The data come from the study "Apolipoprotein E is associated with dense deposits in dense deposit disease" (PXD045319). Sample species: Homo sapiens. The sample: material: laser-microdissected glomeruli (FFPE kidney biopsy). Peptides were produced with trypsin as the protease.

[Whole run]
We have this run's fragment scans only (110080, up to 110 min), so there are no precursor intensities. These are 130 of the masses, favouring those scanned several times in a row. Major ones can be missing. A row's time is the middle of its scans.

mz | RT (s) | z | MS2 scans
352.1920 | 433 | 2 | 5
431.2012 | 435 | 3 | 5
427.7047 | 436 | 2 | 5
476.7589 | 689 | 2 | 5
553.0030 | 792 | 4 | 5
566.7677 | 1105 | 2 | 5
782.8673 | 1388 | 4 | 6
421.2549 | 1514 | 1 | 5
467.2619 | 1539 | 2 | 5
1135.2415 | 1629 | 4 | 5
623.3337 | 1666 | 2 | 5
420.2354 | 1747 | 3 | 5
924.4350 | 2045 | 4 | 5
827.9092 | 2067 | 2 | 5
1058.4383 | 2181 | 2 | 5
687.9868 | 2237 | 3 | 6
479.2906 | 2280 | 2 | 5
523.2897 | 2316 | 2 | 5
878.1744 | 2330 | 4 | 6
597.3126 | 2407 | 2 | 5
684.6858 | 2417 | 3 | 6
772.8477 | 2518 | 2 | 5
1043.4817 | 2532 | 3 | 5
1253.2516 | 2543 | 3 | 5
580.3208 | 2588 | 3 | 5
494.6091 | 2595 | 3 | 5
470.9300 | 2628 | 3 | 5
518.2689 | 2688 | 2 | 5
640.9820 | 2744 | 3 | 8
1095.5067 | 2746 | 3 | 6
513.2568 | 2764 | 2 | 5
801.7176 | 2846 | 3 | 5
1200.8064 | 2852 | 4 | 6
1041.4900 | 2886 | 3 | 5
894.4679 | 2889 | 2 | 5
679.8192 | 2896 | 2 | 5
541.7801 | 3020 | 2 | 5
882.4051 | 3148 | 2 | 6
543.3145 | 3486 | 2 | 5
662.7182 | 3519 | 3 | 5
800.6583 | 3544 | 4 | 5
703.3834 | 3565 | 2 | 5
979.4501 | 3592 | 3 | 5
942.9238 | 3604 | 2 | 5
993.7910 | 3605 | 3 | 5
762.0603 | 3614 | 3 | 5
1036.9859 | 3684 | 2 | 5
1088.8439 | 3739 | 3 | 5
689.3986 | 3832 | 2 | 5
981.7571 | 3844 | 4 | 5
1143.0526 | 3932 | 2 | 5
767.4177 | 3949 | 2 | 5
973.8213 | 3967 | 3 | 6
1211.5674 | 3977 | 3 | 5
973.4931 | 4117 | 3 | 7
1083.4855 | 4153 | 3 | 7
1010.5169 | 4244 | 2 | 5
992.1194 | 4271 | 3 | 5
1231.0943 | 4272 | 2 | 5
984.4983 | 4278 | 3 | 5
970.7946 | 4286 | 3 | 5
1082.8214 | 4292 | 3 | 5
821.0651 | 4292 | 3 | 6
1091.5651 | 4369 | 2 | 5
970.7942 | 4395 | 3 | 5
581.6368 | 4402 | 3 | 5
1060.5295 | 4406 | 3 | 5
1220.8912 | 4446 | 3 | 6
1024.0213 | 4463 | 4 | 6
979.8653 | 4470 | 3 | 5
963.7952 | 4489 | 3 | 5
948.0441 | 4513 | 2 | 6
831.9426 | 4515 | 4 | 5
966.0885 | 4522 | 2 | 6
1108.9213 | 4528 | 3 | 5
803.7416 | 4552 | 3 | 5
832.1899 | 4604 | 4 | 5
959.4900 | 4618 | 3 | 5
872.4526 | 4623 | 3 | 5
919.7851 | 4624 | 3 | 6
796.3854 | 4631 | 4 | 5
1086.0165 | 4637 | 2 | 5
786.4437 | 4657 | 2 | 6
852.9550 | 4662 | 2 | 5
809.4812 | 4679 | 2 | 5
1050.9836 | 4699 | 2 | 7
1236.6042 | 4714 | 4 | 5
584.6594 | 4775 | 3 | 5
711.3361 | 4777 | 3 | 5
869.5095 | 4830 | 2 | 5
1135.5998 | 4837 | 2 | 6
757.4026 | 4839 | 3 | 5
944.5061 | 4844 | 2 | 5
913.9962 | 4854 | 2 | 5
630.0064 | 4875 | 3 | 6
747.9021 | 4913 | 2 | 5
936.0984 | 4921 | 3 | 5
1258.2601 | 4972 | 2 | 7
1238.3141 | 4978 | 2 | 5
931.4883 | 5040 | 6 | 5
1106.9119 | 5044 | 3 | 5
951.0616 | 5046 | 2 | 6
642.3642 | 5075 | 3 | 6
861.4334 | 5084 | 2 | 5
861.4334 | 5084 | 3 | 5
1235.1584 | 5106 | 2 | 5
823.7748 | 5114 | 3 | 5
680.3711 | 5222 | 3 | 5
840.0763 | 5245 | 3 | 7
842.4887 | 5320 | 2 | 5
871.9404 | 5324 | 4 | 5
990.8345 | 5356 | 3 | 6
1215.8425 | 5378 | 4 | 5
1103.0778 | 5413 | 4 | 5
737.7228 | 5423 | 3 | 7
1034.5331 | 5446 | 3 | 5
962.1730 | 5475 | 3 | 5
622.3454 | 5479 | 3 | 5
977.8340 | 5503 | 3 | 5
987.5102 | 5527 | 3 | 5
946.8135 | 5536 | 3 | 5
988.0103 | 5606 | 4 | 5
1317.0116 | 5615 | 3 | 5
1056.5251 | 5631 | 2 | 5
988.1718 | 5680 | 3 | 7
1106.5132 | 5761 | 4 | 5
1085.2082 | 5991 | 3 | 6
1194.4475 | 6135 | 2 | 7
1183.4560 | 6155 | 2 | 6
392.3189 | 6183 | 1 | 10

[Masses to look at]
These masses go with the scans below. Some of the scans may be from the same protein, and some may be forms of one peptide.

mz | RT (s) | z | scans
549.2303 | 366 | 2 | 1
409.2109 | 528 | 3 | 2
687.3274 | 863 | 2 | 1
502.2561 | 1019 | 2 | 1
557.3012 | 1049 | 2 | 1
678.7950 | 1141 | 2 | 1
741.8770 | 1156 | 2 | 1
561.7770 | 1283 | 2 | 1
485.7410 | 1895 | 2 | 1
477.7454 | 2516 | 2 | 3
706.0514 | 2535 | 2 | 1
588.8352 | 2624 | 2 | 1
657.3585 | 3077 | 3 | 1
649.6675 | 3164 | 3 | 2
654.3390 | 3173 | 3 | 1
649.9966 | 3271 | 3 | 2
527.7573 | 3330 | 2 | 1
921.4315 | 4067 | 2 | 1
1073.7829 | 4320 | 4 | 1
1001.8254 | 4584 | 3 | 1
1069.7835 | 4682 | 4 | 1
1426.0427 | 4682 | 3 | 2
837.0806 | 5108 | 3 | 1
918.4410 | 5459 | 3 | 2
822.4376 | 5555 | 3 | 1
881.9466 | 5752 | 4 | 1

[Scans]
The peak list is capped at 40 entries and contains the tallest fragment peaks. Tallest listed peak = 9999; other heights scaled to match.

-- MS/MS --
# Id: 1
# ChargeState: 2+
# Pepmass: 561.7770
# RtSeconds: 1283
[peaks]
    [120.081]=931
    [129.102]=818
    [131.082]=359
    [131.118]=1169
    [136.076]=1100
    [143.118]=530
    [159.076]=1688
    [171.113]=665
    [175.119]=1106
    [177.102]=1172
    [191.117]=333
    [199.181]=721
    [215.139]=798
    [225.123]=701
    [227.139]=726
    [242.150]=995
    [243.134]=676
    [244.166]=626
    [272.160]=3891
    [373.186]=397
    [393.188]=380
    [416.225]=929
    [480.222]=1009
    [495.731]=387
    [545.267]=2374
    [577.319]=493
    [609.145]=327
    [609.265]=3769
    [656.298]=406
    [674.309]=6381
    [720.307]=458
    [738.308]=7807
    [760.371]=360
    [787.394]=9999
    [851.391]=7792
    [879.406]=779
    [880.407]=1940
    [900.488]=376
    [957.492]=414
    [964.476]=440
Proposed peptide: TGILEESM[+15.9949]AR
Confidence: 99%
Other possibilities: none
Fragment ions:
131.082 → a2
143.118 → internal GI-CO
159.076 → b2
171.113 → internal GI
175.119 → y1
215.139 → internal LE-CO
225.123 → internal LE-H2O
243.134 → internal LE
244.166 → a3
272.160 → b3
393.188 → y3
416.225 → y4-CH4SO
480.222 → y4
545.267 → y5-CH4SO
609.265 → y5
674.309 → y6-CH4SO
738.308 → y6
787.394 → y7-CH4SO
851.391 → y7
957.492 → y9-CH4SO
964.476 → y8

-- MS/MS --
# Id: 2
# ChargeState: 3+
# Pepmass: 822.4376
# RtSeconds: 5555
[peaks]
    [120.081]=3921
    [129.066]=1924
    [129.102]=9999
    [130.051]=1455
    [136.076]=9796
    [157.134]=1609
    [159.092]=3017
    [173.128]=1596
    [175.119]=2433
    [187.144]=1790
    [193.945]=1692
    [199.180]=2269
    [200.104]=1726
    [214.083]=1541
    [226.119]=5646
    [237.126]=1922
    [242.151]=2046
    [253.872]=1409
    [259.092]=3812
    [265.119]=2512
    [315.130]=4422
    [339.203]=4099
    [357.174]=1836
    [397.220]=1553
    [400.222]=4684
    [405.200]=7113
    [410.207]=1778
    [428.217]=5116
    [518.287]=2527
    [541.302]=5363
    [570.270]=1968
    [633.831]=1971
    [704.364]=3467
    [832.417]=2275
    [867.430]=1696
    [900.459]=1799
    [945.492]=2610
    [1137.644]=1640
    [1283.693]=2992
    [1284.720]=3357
Proposed peptide: AGADIIITYYTPQLLQWLKEE
Confidence: 99%
Other possibilities: none
Fragment ions:
129.066 → b2
130.051 → y1-H2O
136.076 → imm(Y)
159.092 → imm(W)
200.104 → b3
226.119 → internal PQ
237.126 → internal TY-CO
242.151 → internal QL
259.092 → y2-H2O
265.119 → internal TY
315.130 → b4
339.203 → internal PQL
400.222 → a5
405.200 → y3
410.207 → b5-H2O
428.217 → b5
518.287 → y4
541.302 → b6
633.831 → y10-NH3^2+
704.364 → y5
832.417 → y6
945.492 → y7
1283.693 → y10

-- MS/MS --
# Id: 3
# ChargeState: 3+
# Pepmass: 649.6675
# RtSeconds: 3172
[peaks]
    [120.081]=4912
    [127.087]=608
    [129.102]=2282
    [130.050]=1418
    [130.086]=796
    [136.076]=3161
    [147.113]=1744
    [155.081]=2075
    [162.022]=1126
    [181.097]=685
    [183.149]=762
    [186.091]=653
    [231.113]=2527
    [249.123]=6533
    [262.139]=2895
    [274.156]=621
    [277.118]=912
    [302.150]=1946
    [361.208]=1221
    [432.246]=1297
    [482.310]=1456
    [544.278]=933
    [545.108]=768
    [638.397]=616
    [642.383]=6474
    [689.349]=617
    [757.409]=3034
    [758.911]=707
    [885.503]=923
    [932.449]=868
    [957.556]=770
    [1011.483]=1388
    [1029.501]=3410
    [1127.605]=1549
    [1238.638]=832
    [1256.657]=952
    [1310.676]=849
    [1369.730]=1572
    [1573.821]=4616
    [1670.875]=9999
Proposed peptide: EFPGFLENQKDPLAVDK
Confidence: 99%
Other possibilities: none
Fragment ions:
120.081 → imm(F)
127.087 → internal PG-CO
129.102 → y1-H2O
130.086 → y1-NH3
147.113 → y1
155.081 → internal PG
249.123 → a2
262.139 → y2
277.118 → b2
302.150 → internal FPG
361.208 → y3
432.246 → y4
544.278 → internal PGFLE
642.383 → y6
757.409 → y7
758.911 → y13^2+
885.503 → y8
1127.605 → y10
1238.638 → y11-H2O
1256.657 → y11
1369.730 → y12
1573.821 → y14
1670.875 → y15

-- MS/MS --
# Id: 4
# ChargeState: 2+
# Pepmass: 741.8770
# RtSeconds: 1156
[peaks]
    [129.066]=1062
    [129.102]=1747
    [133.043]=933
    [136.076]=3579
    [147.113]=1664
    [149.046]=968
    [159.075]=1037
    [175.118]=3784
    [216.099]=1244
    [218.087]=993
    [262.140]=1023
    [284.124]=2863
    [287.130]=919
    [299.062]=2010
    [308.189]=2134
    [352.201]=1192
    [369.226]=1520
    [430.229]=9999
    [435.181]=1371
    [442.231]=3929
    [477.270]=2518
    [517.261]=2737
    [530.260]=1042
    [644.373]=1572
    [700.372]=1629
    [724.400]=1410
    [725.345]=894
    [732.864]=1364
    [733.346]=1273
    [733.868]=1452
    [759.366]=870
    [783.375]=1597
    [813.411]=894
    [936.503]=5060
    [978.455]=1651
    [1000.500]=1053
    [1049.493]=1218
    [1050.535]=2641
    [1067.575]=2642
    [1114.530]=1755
Proposed peptide: SAGAENPRPFSPPR
Confidence: 99%
Other possibilities: none
Fragment ions:
159.075 → b2
175.118 → y1
216.099 → b3
287.130 → b4
352.201 → y3-NH3
369.226 → y3
477.270 → y8^2+
700.372 → y6
732.864 → precursor-H2O^2+
783.375 → b8
936.503 → y8-NH3
1050.535 → y9-NH3
1067.575 → y9
1114.530 → b11

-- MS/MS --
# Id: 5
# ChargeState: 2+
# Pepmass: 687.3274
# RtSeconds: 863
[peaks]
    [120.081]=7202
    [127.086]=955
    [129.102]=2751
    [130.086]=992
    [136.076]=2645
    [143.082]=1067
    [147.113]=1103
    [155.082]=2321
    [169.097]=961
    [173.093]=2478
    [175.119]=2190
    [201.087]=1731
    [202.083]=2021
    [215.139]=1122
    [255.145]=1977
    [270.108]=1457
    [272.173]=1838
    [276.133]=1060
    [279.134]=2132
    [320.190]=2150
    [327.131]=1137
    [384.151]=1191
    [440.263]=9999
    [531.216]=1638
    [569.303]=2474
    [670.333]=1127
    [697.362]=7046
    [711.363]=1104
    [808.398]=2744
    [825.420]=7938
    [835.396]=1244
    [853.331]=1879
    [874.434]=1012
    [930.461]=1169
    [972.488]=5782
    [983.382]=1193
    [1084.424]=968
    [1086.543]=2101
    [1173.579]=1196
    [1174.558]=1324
Proposed peptide: EASNFQQEPAPR
Confidence: 99%
Other possibilities: none
Fragment ions:
120.081 → imm(F)
169.097 → internal PA
173.093 → a2
175.119 → y1
201.087 → b2
202.083 → internal SN
255.145 → y2-NH3
270.108 → b3-H2O
272.173 → y2
276.133 → internal FQ
384.151 → b4-H2O
440.263 → y4
531.216 → b5-H2O
569.303 → y5
697.362 → y6
808.398 → y7-NH3
825.420 → y7
972.488 → y8
1086.543 → y9
1173.579 → y10

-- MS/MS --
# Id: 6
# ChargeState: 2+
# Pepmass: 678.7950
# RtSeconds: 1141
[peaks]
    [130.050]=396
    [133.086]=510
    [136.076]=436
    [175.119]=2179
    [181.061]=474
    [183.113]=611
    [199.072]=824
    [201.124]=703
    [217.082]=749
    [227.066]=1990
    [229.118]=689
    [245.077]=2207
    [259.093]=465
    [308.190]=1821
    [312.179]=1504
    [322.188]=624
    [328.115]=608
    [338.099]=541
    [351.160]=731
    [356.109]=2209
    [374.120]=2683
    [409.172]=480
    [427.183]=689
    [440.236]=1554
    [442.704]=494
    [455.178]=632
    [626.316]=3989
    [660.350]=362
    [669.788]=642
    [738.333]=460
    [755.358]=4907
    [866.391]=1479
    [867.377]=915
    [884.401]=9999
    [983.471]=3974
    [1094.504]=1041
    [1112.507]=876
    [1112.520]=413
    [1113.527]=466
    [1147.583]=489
Proposed peptide: EDEVEEWQHR
Confidence: 99%
Other possibilities: none
Fragment ions:
175.119 → y1
201.124 → internal EV-CO
217.082 → a2
227.066 → b2-H2O
229.118 → internal EV
245.077 → b2
259.093 → internal EE
312.179 → y2
356.109 → b3-H2O
374.120 → b3
440.236 → y3
442.704 → y6^2+
455.178 → b4-H2O
626.316 → y4
669.788 → precursor-H2O^2+
738.333 → y5-NH3
755.358 → y5
866.391 → y6-H2O
867.377 → y6-NH3
884.401 → y6
983.471 → y7
1094.504 → y8-H2O
1112.507 → y8

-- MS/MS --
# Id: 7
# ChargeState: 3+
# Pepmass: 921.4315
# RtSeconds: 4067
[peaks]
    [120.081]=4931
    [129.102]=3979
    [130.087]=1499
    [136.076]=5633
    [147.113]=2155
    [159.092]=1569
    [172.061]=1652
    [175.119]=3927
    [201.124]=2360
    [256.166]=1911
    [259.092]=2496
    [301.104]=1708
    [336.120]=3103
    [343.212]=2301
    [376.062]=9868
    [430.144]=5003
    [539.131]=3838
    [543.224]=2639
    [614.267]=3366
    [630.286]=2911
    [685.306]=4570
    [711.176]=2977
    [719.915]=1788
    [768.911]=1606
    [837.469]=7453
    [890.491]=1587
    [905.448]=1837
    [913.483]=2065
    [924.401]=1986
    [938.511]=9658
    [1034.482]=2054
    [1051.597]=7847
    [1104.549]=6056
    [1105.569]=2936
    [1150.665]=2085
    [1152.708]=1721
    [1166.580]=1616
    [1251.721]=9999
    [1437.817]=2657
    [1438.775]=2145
Proposed peptide: unknown

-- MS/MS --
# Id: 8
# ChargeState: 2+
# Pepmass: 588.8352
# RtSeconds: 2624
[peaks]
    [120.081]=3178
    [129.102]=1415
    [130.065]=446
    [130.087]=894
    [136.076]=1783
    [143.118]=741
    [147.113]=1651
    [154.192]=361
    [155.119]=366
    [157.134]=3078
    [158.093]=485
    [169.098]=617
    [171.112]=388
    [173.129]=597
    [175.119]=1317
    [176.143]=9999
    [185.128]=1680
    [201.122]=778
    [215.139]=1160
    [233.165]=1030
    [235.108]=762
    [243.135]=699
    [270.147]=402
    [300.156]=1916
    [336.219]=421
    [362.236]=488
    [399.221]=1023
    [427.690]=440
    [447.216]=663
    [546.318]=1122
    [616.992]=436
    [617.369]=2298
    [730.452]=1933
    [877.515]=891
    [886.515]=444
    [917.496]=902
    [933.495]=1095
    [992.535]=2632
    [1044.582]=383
Proposed peptide: IADFGLATQLK
Confidence: 90%
Other possibilities: none
Fragment ions:
120.081 → imm(F)
129.102 → y1-H2O
130.087 → y1-NH3
147.113 → y1
157.134 → a2
185.128 → b2
300.156 → b3
447.216 → b4
730.452 → y7
877.515 → y8
992.535 → y9

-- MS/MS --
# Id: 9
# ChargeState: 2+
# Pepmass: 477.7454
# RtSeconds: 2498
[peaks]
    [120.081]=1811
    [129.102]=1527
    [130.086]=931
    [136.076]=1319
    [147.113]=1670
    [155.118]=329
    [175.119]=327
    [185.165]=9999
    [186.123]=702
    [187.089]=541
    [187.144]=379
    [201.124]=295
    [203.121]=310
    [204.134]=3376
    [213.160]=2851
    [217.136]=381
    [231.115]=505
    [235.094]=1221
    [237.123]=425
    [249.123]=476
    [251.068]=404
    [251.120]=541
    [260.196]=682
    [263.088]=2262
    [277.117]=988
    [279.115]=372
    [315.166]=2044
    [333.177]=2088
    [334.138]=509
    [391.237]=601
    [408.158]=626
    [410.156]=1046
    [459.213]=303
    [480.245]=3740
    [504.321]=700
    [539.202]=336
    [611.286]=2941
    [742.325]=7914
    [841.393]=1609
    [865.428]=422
Proposed peptide: LVMMFEGK
Confidence: 99%
Other possibilities: none
Fragment ions:
120.081 → imm(F)
129.102 → y1-H2O
130.086 → y1-NH3
147.113 → y1
185.165 → a2
186.123 → y2-H2O
203.121 → internal VM-CO
204.134 → y2
213.160 → b2
231.115 → internal VM
235.094 → internal MM-CO
249.123 → internal FE-CO
251.120 → internal MF-CO
263.088 → internal MM
277.117 → internal FE
279.115 → internal MF
315.166 → y3-H2O
333.177 → y3
334.138 → internal FEG
408.158 → internal MFE
410.156 → internal MMF
480.245 → y4
539.202 → internal MMFE
611.286 → y5
742.325 → y6
841.393 → y7

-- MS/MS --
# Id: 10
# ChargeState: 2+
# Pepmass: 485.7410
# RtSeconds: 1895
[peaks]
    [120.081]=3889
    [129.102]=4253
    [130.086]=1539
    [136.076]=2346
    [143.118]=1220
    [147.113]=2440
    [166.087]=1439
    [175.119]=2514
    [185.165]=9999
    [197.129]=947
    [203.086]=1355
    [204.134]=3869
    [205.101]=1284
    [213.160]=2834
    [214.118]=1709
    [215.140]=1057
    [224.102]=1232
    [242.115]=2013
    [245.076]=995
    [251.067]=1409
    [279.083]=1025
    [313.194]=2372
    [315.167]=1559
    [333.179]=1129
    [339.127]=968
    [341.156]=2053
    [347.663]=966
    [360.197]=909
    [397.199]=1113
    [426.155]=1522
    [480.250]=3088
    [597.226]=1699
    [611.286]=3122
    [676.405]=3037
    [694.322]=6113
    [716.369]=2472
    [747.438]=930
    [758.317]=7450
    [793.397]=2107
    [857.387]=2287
Relative to scan 9, the neutral mass is about 15.99 Da heavier. Shared peaks include that scan's b2, y1, y2, y3, y4 and y5. Moved by the same mass: scan 9's y6 to 758.317, y7 to 857.387.
Proposed peptide: LVM[+15.9949]MFEGK
Confidence: 99%
Other possibilities: none
Fragment ions:
120.081 → imm(F)
129.102 → y1-H2O
130.086 → y1-NH3
147.113 → y1
185.165 → a2
204.134 → y2
213.160 → b2
279.083 → internal M[+15.9949]M
315.167 → y3-H2O
333.179 → y3
360.197 → b3
426.155 → internal M[+15.9949]MF
480.250 → y4
611.286 → y5
694.322 → y6-CH4SO
758.317 → y6
857.387 → y7

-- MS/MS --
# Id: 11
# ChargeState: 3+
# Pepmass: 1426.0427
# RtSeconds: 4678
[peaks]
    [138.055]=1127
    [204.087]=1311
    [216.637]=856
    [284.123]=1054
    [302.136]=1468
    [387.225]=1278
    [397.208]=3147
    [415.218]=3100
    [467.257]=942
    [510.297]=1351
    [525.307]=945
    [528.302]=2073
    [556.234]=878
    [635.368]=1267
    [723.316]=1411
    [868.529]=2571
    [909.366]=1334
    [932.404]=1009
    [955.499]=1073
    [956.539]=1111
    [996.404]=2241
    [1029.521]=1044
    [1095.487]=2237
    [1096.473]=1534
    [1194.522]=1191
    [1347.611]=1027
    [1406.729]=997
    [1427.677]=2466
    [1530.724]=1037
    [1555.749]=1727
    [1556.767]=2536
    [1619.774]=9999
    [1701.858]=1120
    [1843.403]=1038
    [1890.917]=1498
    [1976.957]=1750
Proposed peptide: EATLIPSSRPPASDFMSSSLLIDIQPNTLVVSADQEM[+15.9949]SGR
Confidence: 90%
Other possibilities: none
Fragment ions:
284.123 → b3-H2O
302.136 → b3
387.225 → a4
397.208 → b4-H2O
415.218 → b4
510.297 → b5-H2O
528.302 → b5
723.316 → y6
909.366 → y8
932.404 → y9-CH4SO
996.404 → y9
1095.487 → y10
1194.522 → y11
1427.677 → y26^2+
1555.749 → y29-NH3^2+
1619.774 → y15

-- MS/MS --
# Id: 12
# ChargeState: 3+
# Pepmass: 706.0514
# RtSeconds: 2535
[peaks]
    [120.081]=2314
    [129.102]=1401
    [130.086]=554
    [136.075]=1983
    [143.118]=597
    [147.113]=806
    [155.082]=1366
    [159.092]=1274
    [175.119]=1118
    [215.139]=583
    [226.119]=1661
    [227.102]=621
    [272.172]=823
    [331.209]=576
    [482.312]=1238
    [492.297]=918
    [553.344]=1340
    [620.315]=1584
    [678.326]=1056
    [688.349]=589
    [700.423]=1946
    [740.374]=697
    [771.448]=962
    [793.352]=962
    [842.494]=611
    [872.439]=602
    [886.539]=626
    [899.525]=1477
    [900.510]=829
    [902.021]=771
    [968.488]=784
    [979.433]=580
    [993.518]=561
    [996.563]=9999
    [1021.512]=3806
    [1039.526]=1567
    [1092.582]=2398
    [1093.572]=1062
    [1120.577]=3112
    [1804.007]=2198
Proposed peptide: SPQ[+0.9840]PARPGSAAVPGAAFAPIPR
Confidence: 85%
Other possibilities: SPQPAR[+0.9840]PGSAAVPGAAFAPIPR [5%]
Fragment ions for the first candidate:
120.081 → imm(F)
155.082 → internal PG
175.119 → y1
226.119 → internal PGA
227.102 → internal PQ[+0.9840]
272.172 → y2
482.312 → y4
553.344 → y5
620.315 → b6-H2O
700.423 → y6
771.448 → y7
842.494 → y8
899.525 → y9
902.021 → y19^2+
993.518 → a11
996.563 → y10
1021.512 → b11
1092.582 → a12
1120.577 → b12

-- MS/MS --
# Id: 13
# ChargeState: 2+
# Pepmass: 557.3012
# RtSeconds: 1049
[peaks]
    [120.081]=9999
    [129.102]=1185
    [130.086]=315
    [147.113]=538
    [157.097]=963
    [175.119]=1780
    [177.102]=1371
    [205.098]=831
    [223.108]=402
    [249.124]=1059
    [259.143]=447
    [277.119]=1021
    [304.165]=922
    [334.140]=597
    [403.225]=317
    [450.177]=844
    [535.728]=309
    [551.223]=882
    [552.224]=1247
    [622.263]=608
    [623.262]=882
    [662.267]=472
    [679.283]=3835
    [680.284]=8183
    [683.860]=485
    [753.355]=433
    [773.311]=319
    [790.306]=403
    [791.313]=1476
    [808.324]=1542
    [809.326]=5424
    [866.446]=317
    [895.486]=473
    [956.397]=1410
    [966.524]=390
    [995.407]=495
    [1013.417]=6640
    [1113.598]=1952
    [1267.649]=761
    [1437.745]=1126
Proposed peptide: FAGDK[+14.0157]GYLTK
Confidence: 60%
Other possibilities: FAGD[+14.0157]KGYLTK [10%]
Fragment ions for the first candidate:
120.081 → imm(F)
129.102 → y1-H2O
130.086 → y1-NH3
147.113 → y1
753.355 → b7
866.446 → b8
895.486 → y8
966.524 → y9
1113.598 → precursor

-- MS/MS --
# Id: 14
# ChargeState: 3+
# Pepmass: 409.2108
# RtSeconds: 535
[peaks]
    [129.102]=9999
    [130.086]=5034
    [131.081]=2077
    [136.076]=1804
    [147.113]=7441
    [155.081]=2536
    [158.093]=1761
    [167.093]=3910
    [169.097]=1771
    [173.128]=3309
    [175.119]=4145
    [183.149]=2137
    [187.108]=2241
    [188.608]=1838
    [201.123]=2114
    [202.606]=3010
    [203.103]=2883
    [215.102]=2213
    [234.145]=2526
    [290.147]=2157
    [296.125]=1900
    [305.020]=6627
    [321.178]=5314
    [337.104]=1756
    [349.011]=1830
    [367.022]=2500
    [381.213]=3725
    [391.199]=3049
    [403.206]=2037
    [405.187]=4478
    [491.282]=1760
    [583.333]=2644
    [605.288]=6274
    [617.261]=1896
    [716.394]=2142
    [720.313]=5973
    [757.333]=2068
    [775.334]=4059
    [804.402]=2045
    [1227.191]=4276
Proposed peptide: no confident match

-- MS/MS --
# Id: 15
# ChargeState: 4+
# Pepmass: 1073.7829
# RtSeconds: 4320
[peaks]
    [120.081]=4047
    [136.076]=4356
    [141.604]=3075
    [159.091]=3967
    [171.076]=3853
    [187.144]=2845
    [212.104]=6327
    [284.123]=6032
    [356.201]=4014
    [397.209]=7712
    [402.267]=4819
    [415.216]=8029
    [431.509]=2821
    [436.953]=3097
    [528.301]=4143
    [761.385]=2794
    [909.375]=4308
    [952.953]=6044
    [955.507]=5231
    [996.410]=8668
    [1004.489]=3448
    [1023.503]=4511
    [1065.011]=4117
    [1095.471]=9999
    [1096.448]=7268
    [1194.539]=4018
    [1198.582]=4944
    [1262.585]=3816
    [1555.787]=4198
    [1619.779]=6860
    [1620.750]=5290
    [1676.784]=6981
Relative to scan 11, this peptide measures about 16.00 Da heavier. Recurring here: that scan's b4, b5, y8, y9, y10, y11 and y15.
Proposed peptide: EATLIPSSRPPASDFM[+15.9949]SSSLLIDIQPNTLVVSADQEM[+15.9949]SGR
Confidence: 60%
Other possibilities: none
Fragment ions:
120.081 → imm(F)
212.104 → internal PN
284.123 → b3-H2O
397.209 → b4-H2O
415.216 → b4
528.301 → b5
909.375 → y8
955.507 → b9
996.410 → y9
1095.471 → y10
1194.539 → y11
1619.779 → y15
1620.750 → y30^2+

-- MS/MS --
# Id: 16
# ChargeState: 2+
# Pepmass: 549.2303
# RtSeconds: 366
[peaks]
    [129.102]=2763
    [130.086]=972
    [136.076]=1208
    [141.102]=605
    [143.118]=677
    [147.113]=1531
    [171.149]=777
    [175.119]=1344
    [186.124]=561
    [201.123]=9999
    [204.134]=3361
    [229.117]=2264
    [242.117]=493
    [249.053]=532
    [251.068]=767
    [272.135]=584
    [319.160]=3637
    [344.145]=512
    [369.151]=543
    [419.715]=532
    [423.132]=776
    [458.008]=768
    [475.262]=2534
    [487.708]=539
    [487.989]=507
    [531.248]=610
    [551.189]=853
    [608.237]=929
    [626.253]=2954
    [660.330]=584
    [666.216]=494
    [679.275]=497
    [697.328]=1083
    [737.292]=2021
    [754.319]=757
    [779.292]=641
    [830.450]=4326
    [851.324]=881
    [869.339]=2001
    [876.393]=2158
Proposed peptide: DLDQC[+47.9847]RDGK
Confidence: 90%
Other possibilities: none
Fragment ions:
129.102 → y1-H2O
130.086 → y1-NH3
147.113 → y1
186.124 → y2-H2O
201.123 → a2
204.134 → y2
229.117 → b2
272.135 → internal RD
319.160 → y3
344.145 → b3
369.151 → y6-NH3^2+
475.262 → y4
551.189 → internal DQC[+47.9847]R
608.237 → y5-H2O
626.253 → y5
737.292 → y6-NH3
754.319 → y6
779.292 → b6
851.324 → y7-H2O
869.339 → y7

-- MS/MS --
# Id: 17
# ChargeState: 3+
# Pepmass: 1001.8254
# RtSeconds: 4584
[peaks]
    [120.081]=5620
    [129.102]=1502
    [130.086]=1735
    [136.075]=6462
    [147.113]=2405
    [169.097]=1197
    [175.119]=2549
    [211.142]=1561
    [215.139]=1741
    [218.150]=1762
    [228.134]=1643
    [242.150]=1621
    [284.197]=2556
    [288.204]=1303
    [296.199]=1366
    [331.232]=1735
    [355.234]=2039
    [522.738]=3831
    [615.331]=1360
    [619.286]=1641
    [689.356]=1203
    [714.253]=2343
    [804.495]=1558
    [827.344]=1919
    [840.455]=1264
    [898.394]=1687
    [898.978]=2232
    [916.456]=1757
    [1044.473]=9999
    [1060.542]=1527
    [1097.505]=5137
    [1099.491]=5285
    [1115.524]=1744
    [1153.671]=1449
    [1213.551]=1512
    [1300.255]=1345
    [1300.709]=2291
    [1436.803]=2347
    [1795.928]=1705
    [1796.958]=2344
Proposed peptide: LGLALNYSVFYYEIQNAPEQAC[+47.9847]HLAK
Confidence: 40%
Other possibilities: none
Fragment ions:
120.081 → imm(F)
129.102 → y1-H2O
130.086 → y1-NH3
136.075 → imm(Y)
147.113 → y1
169.097 → internal AP
218.150 → y2
228.134 → internal LN
242.150 → internal IQ
284.197 → b3
331.232 → y3
355.234 → b4
522.738 → y9^2+
619.286 → y5
714.253 → internal PEQAC[+47.9847]H
1044.473 → y9
1097.505 → y10-H2O
1115.524 → y10

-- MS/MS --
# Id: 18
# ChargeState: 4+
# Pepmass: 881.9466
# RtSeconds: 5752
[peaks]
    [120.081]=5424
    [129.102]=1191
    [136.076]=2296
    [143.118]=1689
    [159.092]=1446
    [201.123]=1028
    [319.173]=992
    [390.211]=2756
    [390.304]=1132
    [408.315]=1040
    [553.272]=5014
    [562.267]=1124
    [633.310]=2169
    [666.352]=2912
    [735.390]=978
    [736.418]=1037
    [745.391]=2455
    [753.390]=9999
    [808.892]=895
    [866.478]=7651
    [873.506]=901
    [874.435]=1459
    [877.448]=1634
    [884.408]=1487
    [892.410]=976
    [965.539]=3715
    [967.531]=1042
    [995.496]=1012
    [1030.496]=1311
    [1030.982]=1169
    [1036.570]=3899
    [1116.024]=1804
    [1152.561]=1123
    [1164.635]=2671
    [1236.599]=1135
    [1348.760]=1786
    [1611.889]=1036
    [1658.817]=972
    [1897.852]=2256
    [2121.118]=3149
Proposed peptide: EKMTQIM[+15.9949]FETFNVPAMYVAIQAVLSLYASGR
Confidence: 45%
Other possibilities: EKM[+15.9949]TQIMFETFNVPAMYVAIQAVLSLYASGR [30%]; EKMTQIMFETFNVPAM[+15.9949]YVAIQAVLSLYASGR [10%]
Fragment ions for the first candidate:
120.081 → imm(F)
136.076 → imm(Y)
201.123 → internal LS
319.173 → y3
390.211 → y4
553.272 → y5
562.267 → internal PAMYV
633.310 → internal PAMYVA
666.352 → y6
735.390 → y7-H2O
753.390 → y7
866.478 → y8
877.448 → precursor-H2O^4+
892.410 → b15^2+
965.539 → y9
1030.982 → b17-NH3^2+
1036.570 → y10
1116.024 → b19-NH3^2+
1164.635 → y11
1236.599 → b21-NH3^2+
1348.760 → y13
1897.852 → b16-NH3

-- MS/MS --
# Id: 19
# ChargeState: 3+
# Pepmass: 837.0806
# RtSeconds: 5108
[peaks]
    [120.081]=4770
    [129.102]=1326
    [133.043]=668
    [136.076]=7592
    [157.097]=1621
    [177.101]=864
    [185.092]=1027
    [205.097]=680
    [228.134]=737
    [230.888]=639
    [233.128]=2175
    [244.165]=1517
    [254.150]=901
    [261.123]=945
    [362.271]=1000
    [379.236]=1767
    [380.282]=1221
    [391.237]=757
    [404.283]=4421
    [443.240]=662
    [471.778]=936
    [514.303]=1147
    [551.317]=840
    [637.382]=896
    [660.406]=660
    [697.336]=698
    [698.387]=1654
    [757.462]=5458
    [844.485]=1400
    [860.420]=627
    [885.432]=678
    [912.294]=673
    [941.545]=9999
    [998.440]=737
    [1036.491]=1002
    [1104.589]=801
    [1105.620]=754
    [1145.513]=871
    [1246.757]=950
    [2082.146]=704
Proposed peptide: GFSGTFQLC[+57.0215]FPYYPSPGVLFPK
Confidence: 90%
Other possibilities: none
Fragment ions:
120.081 → imm(F)
129.102 → y1-H2O
133.043 → imm(C(cam))
136.076 → imm(Y)
157.097 → internal GV
177.101 → a2
185.092 → internal PS
205.097 → b2
233.128 → internal PY-CO
244.165 → y2
254.150 → internal PGV
261.123 → internal PY
379.236 → y7^2+
391.237 → y3
514.303 → internal PGVLF
551.317 → internal PSPGVL
660.406 → y6
757.462 → y7
844.485 → y8
941.545 → y9
998.440 → b9
1145.513 → b10

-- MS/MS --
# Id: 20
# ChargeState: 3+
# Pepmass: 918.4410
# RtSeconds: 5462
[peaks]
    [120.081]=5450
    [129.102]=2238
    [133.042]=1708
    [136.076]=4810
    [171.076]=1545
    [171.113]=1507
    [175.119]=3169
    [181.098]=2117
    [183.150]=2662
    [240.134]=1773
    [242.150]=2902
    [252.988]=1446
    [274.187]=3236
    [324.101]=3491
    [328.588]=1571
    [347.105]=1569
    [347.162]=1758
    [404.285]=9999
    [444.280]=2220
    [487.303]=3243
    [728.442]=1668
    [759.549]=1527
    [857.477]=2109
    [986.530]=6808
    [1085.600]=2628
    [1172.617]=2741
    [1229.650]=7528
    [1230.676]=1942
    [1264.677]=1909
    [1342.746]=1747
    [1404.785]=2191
Proposed peptide: unassigned

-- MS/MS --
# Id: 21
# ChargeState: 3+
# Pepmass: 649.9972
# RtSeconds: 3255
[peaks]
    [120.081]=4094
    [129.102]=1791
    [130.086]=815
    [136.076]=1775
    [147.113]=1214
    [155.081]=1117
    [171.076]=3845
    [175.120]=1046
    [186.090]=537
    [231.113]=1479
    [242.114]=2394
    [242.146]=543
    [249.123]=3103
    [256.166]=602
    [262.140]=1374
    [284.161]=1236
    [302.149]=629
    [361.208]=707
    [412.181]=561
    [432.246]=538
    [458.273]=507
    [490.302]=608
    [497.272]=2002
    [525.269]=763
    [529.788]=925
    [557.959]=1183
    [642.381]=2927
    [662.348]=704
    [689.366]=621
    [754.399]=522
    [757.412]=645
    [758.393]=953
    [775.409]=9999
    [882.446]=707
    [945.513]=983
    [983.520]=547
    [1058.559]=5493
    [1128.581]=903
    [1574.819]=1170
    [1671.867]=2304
Relative to scan 3, this peptide measures about 0.99 Da heavier. The peaks in common include that scan's y1, y2, y3, y4, y6 and y7. Moved by the same mass: scan 3's y10 to 1128.581, y14 to 1574.819, y15 to 1671.867.
Proposed peptide: EFPGFLEN[+0.9840]QKDPLAVDK
Confidence: 60%
Other possibilities: EFPGFLENQ[+0.9840]KDPLAVDK [35%]
Fragment ions for the first candidate:
120.081 → imm(F)
129.102 → y1-H2O
130.086 → y1-NH3
147.113 → y1
249.123 → a2
262.140 → y2
302.149 → internal FPG
361.208 → y3
432.246 → y4
557.959 → y15^3+
642.381 → y6
757.412 → y7
1128.581 → y10
1574.819 → y14
1671.867 → y15

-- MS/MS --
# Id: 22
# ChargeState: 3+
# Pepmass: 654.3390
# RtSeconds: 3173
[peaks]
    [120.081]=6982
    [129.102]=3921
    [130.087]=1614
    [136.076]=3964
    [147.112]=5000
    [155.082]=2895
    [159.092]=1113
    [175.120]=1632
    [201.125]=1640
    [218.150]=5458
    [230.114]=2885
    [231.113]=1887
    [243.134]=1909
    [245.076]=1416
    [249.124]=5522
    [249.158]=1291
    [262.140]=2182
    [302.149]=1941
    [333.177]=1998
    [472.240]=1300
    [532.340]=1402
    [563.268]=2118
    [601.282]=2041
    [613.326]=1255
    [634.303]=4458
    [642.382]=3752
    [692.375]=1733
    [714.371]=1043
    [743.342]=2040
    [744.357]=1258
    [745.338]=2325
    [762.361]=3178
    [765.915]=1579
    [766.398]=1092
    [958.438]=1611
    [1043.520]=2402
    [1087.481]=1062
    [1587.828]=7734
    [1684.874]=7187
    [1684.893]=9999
Proposed peptide: EFPGFLENQK[+14.0157]DPLAVDK
Confidence: 25%
Other possibilities: EFPGFLE[+14.0157]NQKDPLAVDK [5%]; EFPGFLENQKD[+14.0157]PLAVDK [5%]
Fragment ions for the first candidate:
120.081 → imm(F)
129.102 → y1-H2O
130.087 → y1-NH3
147.112 → y1
249.124 → a2
262.140 → y2
302.149 → internal FPG
642.382 → y6
692.375 → y12^2+
765.915 → y13^2+
1587.828 → y14
1684.893 → y15

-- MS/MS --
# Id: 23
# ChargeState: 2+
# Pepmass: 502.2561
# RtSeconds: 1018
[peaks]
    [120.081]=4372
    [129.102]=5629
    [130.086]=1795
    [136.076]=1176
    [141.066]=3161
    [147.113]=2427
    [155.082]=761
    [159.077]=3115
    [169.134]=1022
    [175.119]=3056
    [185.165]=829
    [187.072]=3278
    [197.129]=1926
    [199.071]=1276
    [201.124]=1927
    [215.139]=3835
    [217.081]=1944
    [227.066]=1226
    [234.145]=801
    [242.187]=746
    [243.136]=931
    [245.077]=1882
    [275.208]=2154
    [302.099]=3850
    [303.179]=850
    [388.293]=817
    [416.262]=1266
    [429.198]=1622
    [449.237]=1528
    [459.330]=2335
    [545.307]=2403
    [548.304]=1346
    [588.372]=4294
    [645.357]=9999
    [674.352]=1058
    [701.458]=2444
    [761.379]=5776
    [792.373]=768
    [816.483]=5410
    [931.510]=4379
Proposed peptide: ELSEQ[+0.9840]IQR
Confidence: 99%
Other possibilities: none
Fragment ions:
175.119 → y1
215.139 → a2
243.136 → b2
303.179 → y2
416.262 → y3
545.307 → y4
674.352 → y5
761.379 → y6

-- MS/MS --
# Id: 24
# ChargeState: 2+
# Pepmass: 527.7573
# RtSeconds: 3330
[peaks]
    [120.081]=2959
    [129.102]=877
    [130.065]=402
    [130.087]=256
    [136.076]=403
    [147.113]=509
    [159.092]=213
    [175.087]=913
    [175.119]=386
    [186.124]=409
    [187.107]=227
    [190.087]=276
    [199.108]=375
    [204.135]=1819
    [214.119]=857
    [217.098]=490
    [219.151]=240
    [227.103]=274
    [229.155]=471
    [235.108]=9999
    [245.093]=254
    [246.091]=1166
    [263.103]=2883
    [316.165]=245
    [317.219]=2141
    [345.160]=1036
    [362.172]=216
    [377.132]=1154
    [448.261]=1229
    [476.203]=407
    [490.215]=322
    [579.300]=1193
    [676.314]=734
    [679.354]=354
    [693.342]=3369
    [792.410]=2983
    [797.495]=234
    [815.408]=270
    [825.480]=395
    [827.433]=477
Proposed peptide: DFVNMMLGK
Confidence: 99%
Other possibilities: none
Fragment ions:
120.081 → imm(F)
129.102 → y1-H2O
130.087 → y1-NH3
147.113 → y1
186.124 → y2-H2O
187.107 → y2-NH3
204.135 → y2
214.119 → internal VN
235.108 → a2
245.093 → b2-H2O
246.091 → internal NM
263.103 → b2
317.219 → y3
345.160 → internal VNM
362.172 → b3
377.132 → internal NMM
448.261 → y4
476.203 → internal VNMM
490.215 → internal NMML
579.300 → y5
676.314 → y6-NH3
693.342 → y6
792.410 → y7

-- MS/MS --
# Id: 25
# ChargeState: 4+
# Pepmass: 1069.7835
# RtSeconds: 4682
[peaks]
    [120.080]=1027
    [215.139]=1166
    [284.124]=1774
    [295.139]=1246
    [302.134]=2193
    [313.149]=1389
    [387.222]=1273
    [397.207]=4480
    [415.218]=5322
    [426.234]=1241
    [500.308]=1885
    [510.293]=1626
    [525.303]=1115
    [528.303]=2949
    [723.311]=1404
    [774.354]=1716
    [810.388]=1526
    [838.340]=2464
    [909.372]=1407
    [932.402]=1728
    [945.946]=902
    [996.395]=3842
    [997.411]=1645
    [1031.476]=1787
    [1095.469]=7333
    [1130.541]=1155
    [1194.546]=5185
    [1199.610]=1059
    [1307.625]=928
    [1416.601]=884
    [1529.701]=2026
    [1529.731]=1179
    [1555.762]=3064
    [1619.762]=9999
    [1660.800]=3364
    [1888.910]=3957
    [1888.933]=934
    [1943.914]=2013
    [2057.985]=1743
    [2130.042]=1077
Same neutral mass as scan 11, at another charge and at about the same time. Recurring here: that scan's b4, b5, y6, y8, y9, y10, y11 and y15.
Proposed peptide: EATLIPSSRPPASDFMSSSLLIDIQPNTLVVSADQEM[+15.9949]SGR
Confidence: 90%
Other possibilities: none
Fragment ions:
120.080 → imm(F)
215.139 → internal TL
284.124 → b3-H2O
295.139 → internal PNT-H2O
302.134 → b3
313.149 → internal PNT
387.222 → a4
397.207 → b4-H2O
415.218 → b4
426.234 → internal PNTL
500.308 → a5
510.293 → b5-H2O
525.303 → internal PNTLV
528.303 → b5
723.311 → y6
810.388 → y15^2+
838.340 → y7
909.372 → y8
932.402 → y9-CH4SO
996.395 → y9
1031.476 → y10-CH4SO
1095.469 → y10
1130.541 → y11-CH4SO
1194.546 → y11
1199.610 → b23-H2O^2+
1307.625 → y12
1555.762 → y15-CH4SO
1619.762 → y15
1943.914 → b19-H2O
2057.985 → b20-NH3

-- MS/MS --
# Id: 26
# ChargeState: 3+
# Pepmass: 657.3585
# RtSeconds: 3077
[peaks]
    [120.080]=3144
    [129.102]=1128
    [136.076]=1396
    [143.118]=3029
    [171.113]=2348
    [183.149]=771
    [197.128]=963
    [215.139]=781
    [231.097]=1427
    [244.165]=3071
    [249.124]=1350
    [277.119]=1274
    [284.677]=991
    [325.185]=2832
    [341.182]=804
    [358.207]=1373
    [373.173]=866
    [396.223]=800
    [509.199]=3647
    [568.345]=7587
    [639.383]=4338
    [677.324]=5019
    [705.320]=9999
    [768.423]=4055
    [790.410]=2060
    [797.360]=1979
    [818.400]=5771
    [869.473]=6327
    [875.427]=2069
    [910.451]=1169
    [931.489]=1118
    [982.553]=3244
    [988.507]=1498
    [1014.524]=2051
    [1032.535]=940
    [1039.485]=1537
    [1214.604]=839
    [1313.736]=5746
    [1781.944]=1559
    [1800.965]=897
Proposed peptide: VAPEE[+14.0157]HPTLLTEAPLNPK
Confidence: 45%
Other possibilities: VAPE[+14.0157]EHPTLLTEAPLNPK [45%]
Fragment ions for the first candidate:
129.102 → y1-H2O
143.118 → a2
171.113 → b2
197.128 → internal TL-H2O
215.139 → internal TL
231.097 → internal TE
244.165 → y2
284.677 → y5^2+
325.185 → internal PLN
341.182 → y3-NH3
358.207 → y3
396.223 → internal APLN
568.345 → y5
639.383 → y6
677.324 → b6
705.320 → internal PEE[+14.0157]HPT
768.423 → y7
869.473 → y8
875.427 → b8
982.553 → y9
988.507 → b9
1781.944 → y16-H2O

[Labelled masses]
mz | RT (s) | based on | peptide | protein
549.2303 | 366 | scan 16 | DLDQC[+47.9847]RDGK | S100A10
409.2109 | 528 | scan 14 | not assigned | -
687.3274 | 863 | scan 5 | EASNFQQEPAPR | SYNPO (or a close relative)
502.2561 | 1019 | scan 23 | ELSEQ[+0.9840]IQR | EZR
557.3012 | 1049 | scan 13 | FAGDK[+14.0157]GYLTK (uncertain) | S100A10, if the peptide is right
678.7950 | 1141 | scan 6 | EDEVEEWQHR | EZR
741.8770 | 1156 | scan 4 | SAGAENPRPFSPPR | SYNPO
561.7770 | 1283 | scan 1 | TGILEESM[+15.9949]AR | SYNPO (or a close relative)
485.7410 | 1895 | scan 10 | LVM[+15.9949]MFEGK | AIF1L
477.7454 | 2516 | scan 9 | LVMMFEGK | AIF1L
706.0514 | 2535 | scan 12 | SPQ[+0.9840]PARPGSAAVPGAAFAPIPR (site uncertain) | SYNPO
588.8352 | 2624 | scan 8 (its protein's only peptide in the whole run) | IADFGLATQLK | PLK4 (rests on one peptide)
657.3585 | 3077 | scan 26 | VAPEE[+14.0157]HPTLLTEAPLNPK (site uncertain) | ACTC1 (or a close relative)
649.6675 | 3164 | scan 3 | EFPGFLENQKDPLAVDK | S100A10
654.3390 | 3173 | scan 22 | EFPGFLENQK[+14.0157]DPLAVDK (only a guess) | S100A10, if the peptide is right
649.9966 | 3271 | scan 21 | EFPGFLEN[+0.9840]QKDPLAVDK (site uncertain) | S100A10
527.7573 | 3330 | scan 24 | DFVNMMLGK | AIF1L
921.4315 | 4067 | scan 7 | not assigned | -
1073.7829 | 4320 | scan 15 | EATLIPSSRPPASDFM[+15.9949]SSSLLIDIQPNTLVVSADQEM[+15.9949]SGR (uncertain) | SYNPO (or a close relative), if the peptide is right
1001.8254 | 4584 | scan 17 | LGLALNYSVFYYEIQNAPEQAC[+47.9847]HLAK (only a guess) | YWHAG, if the peptide is right
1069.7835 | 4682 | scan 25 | EATLIPSSRPPASDFMSSSLLIDIQPNTLVVSADQEM[+15.9949]SGR | SYNPO (or a close relative)
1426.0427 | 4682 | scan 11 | EATLIPSSRPPASDFMSSSLLIDIQPNTLVVSADQEM[+15.9949]SGR | SYNPO (or a close relative)
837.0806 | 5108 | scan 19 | GFSGTFQLC[+57.0215]FPYYPSPGVLFPK | HP1BP3
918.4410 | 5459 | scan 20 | not assigned | -
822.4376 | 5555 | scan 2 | AGADIIITYYTPQLLQWLKEE | ALAD
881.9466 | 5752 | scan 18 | EKMTQIM[+15.9949]FETFNVPAMYVAIQAVLSLYASGR (site uncertain) | ACTC1 (or a close relative)

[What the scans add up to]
- Scans 1, 4, 5, 11, 12 and 25: 5 peptides of Isoform 2 of Synaptopodin (SYNPO, Q8N3V7-2). These scans cover residues 173-212, 364-373, 426-437, 774-787 and 804-825 of its 903 residues. 3 of the peptides could also come from a close relative. Scan 15 may belong here too.
- Scans 3, 16 and 21: 2 peptides of Protein S100-A10 (S100A10, P60903). These scans cover residues 38-54 and 58-66 of its 97 residues. Scans 13 and 22 may belong here too.
- Scans 6 and 23: 2 peptides of Ezrin (EZR, P15311). These scans cover residues 364-371 and 439-448 of its 586 residues.
- Scans 9, 10 and 24: 2 peptides of Allograft inflammatory factor 1-like (AIF1L, Q9BQI0). These scans cover residues 107-115 and 122-129 of its 150 residues.
- Scans 18 and 26: 2 peptides of Actin, alpha cardiac muscle 1 (ACTC1, P68032). These scans cover residues 98-115 and 119-149 of its 377 residues. Each could also come from a close relative.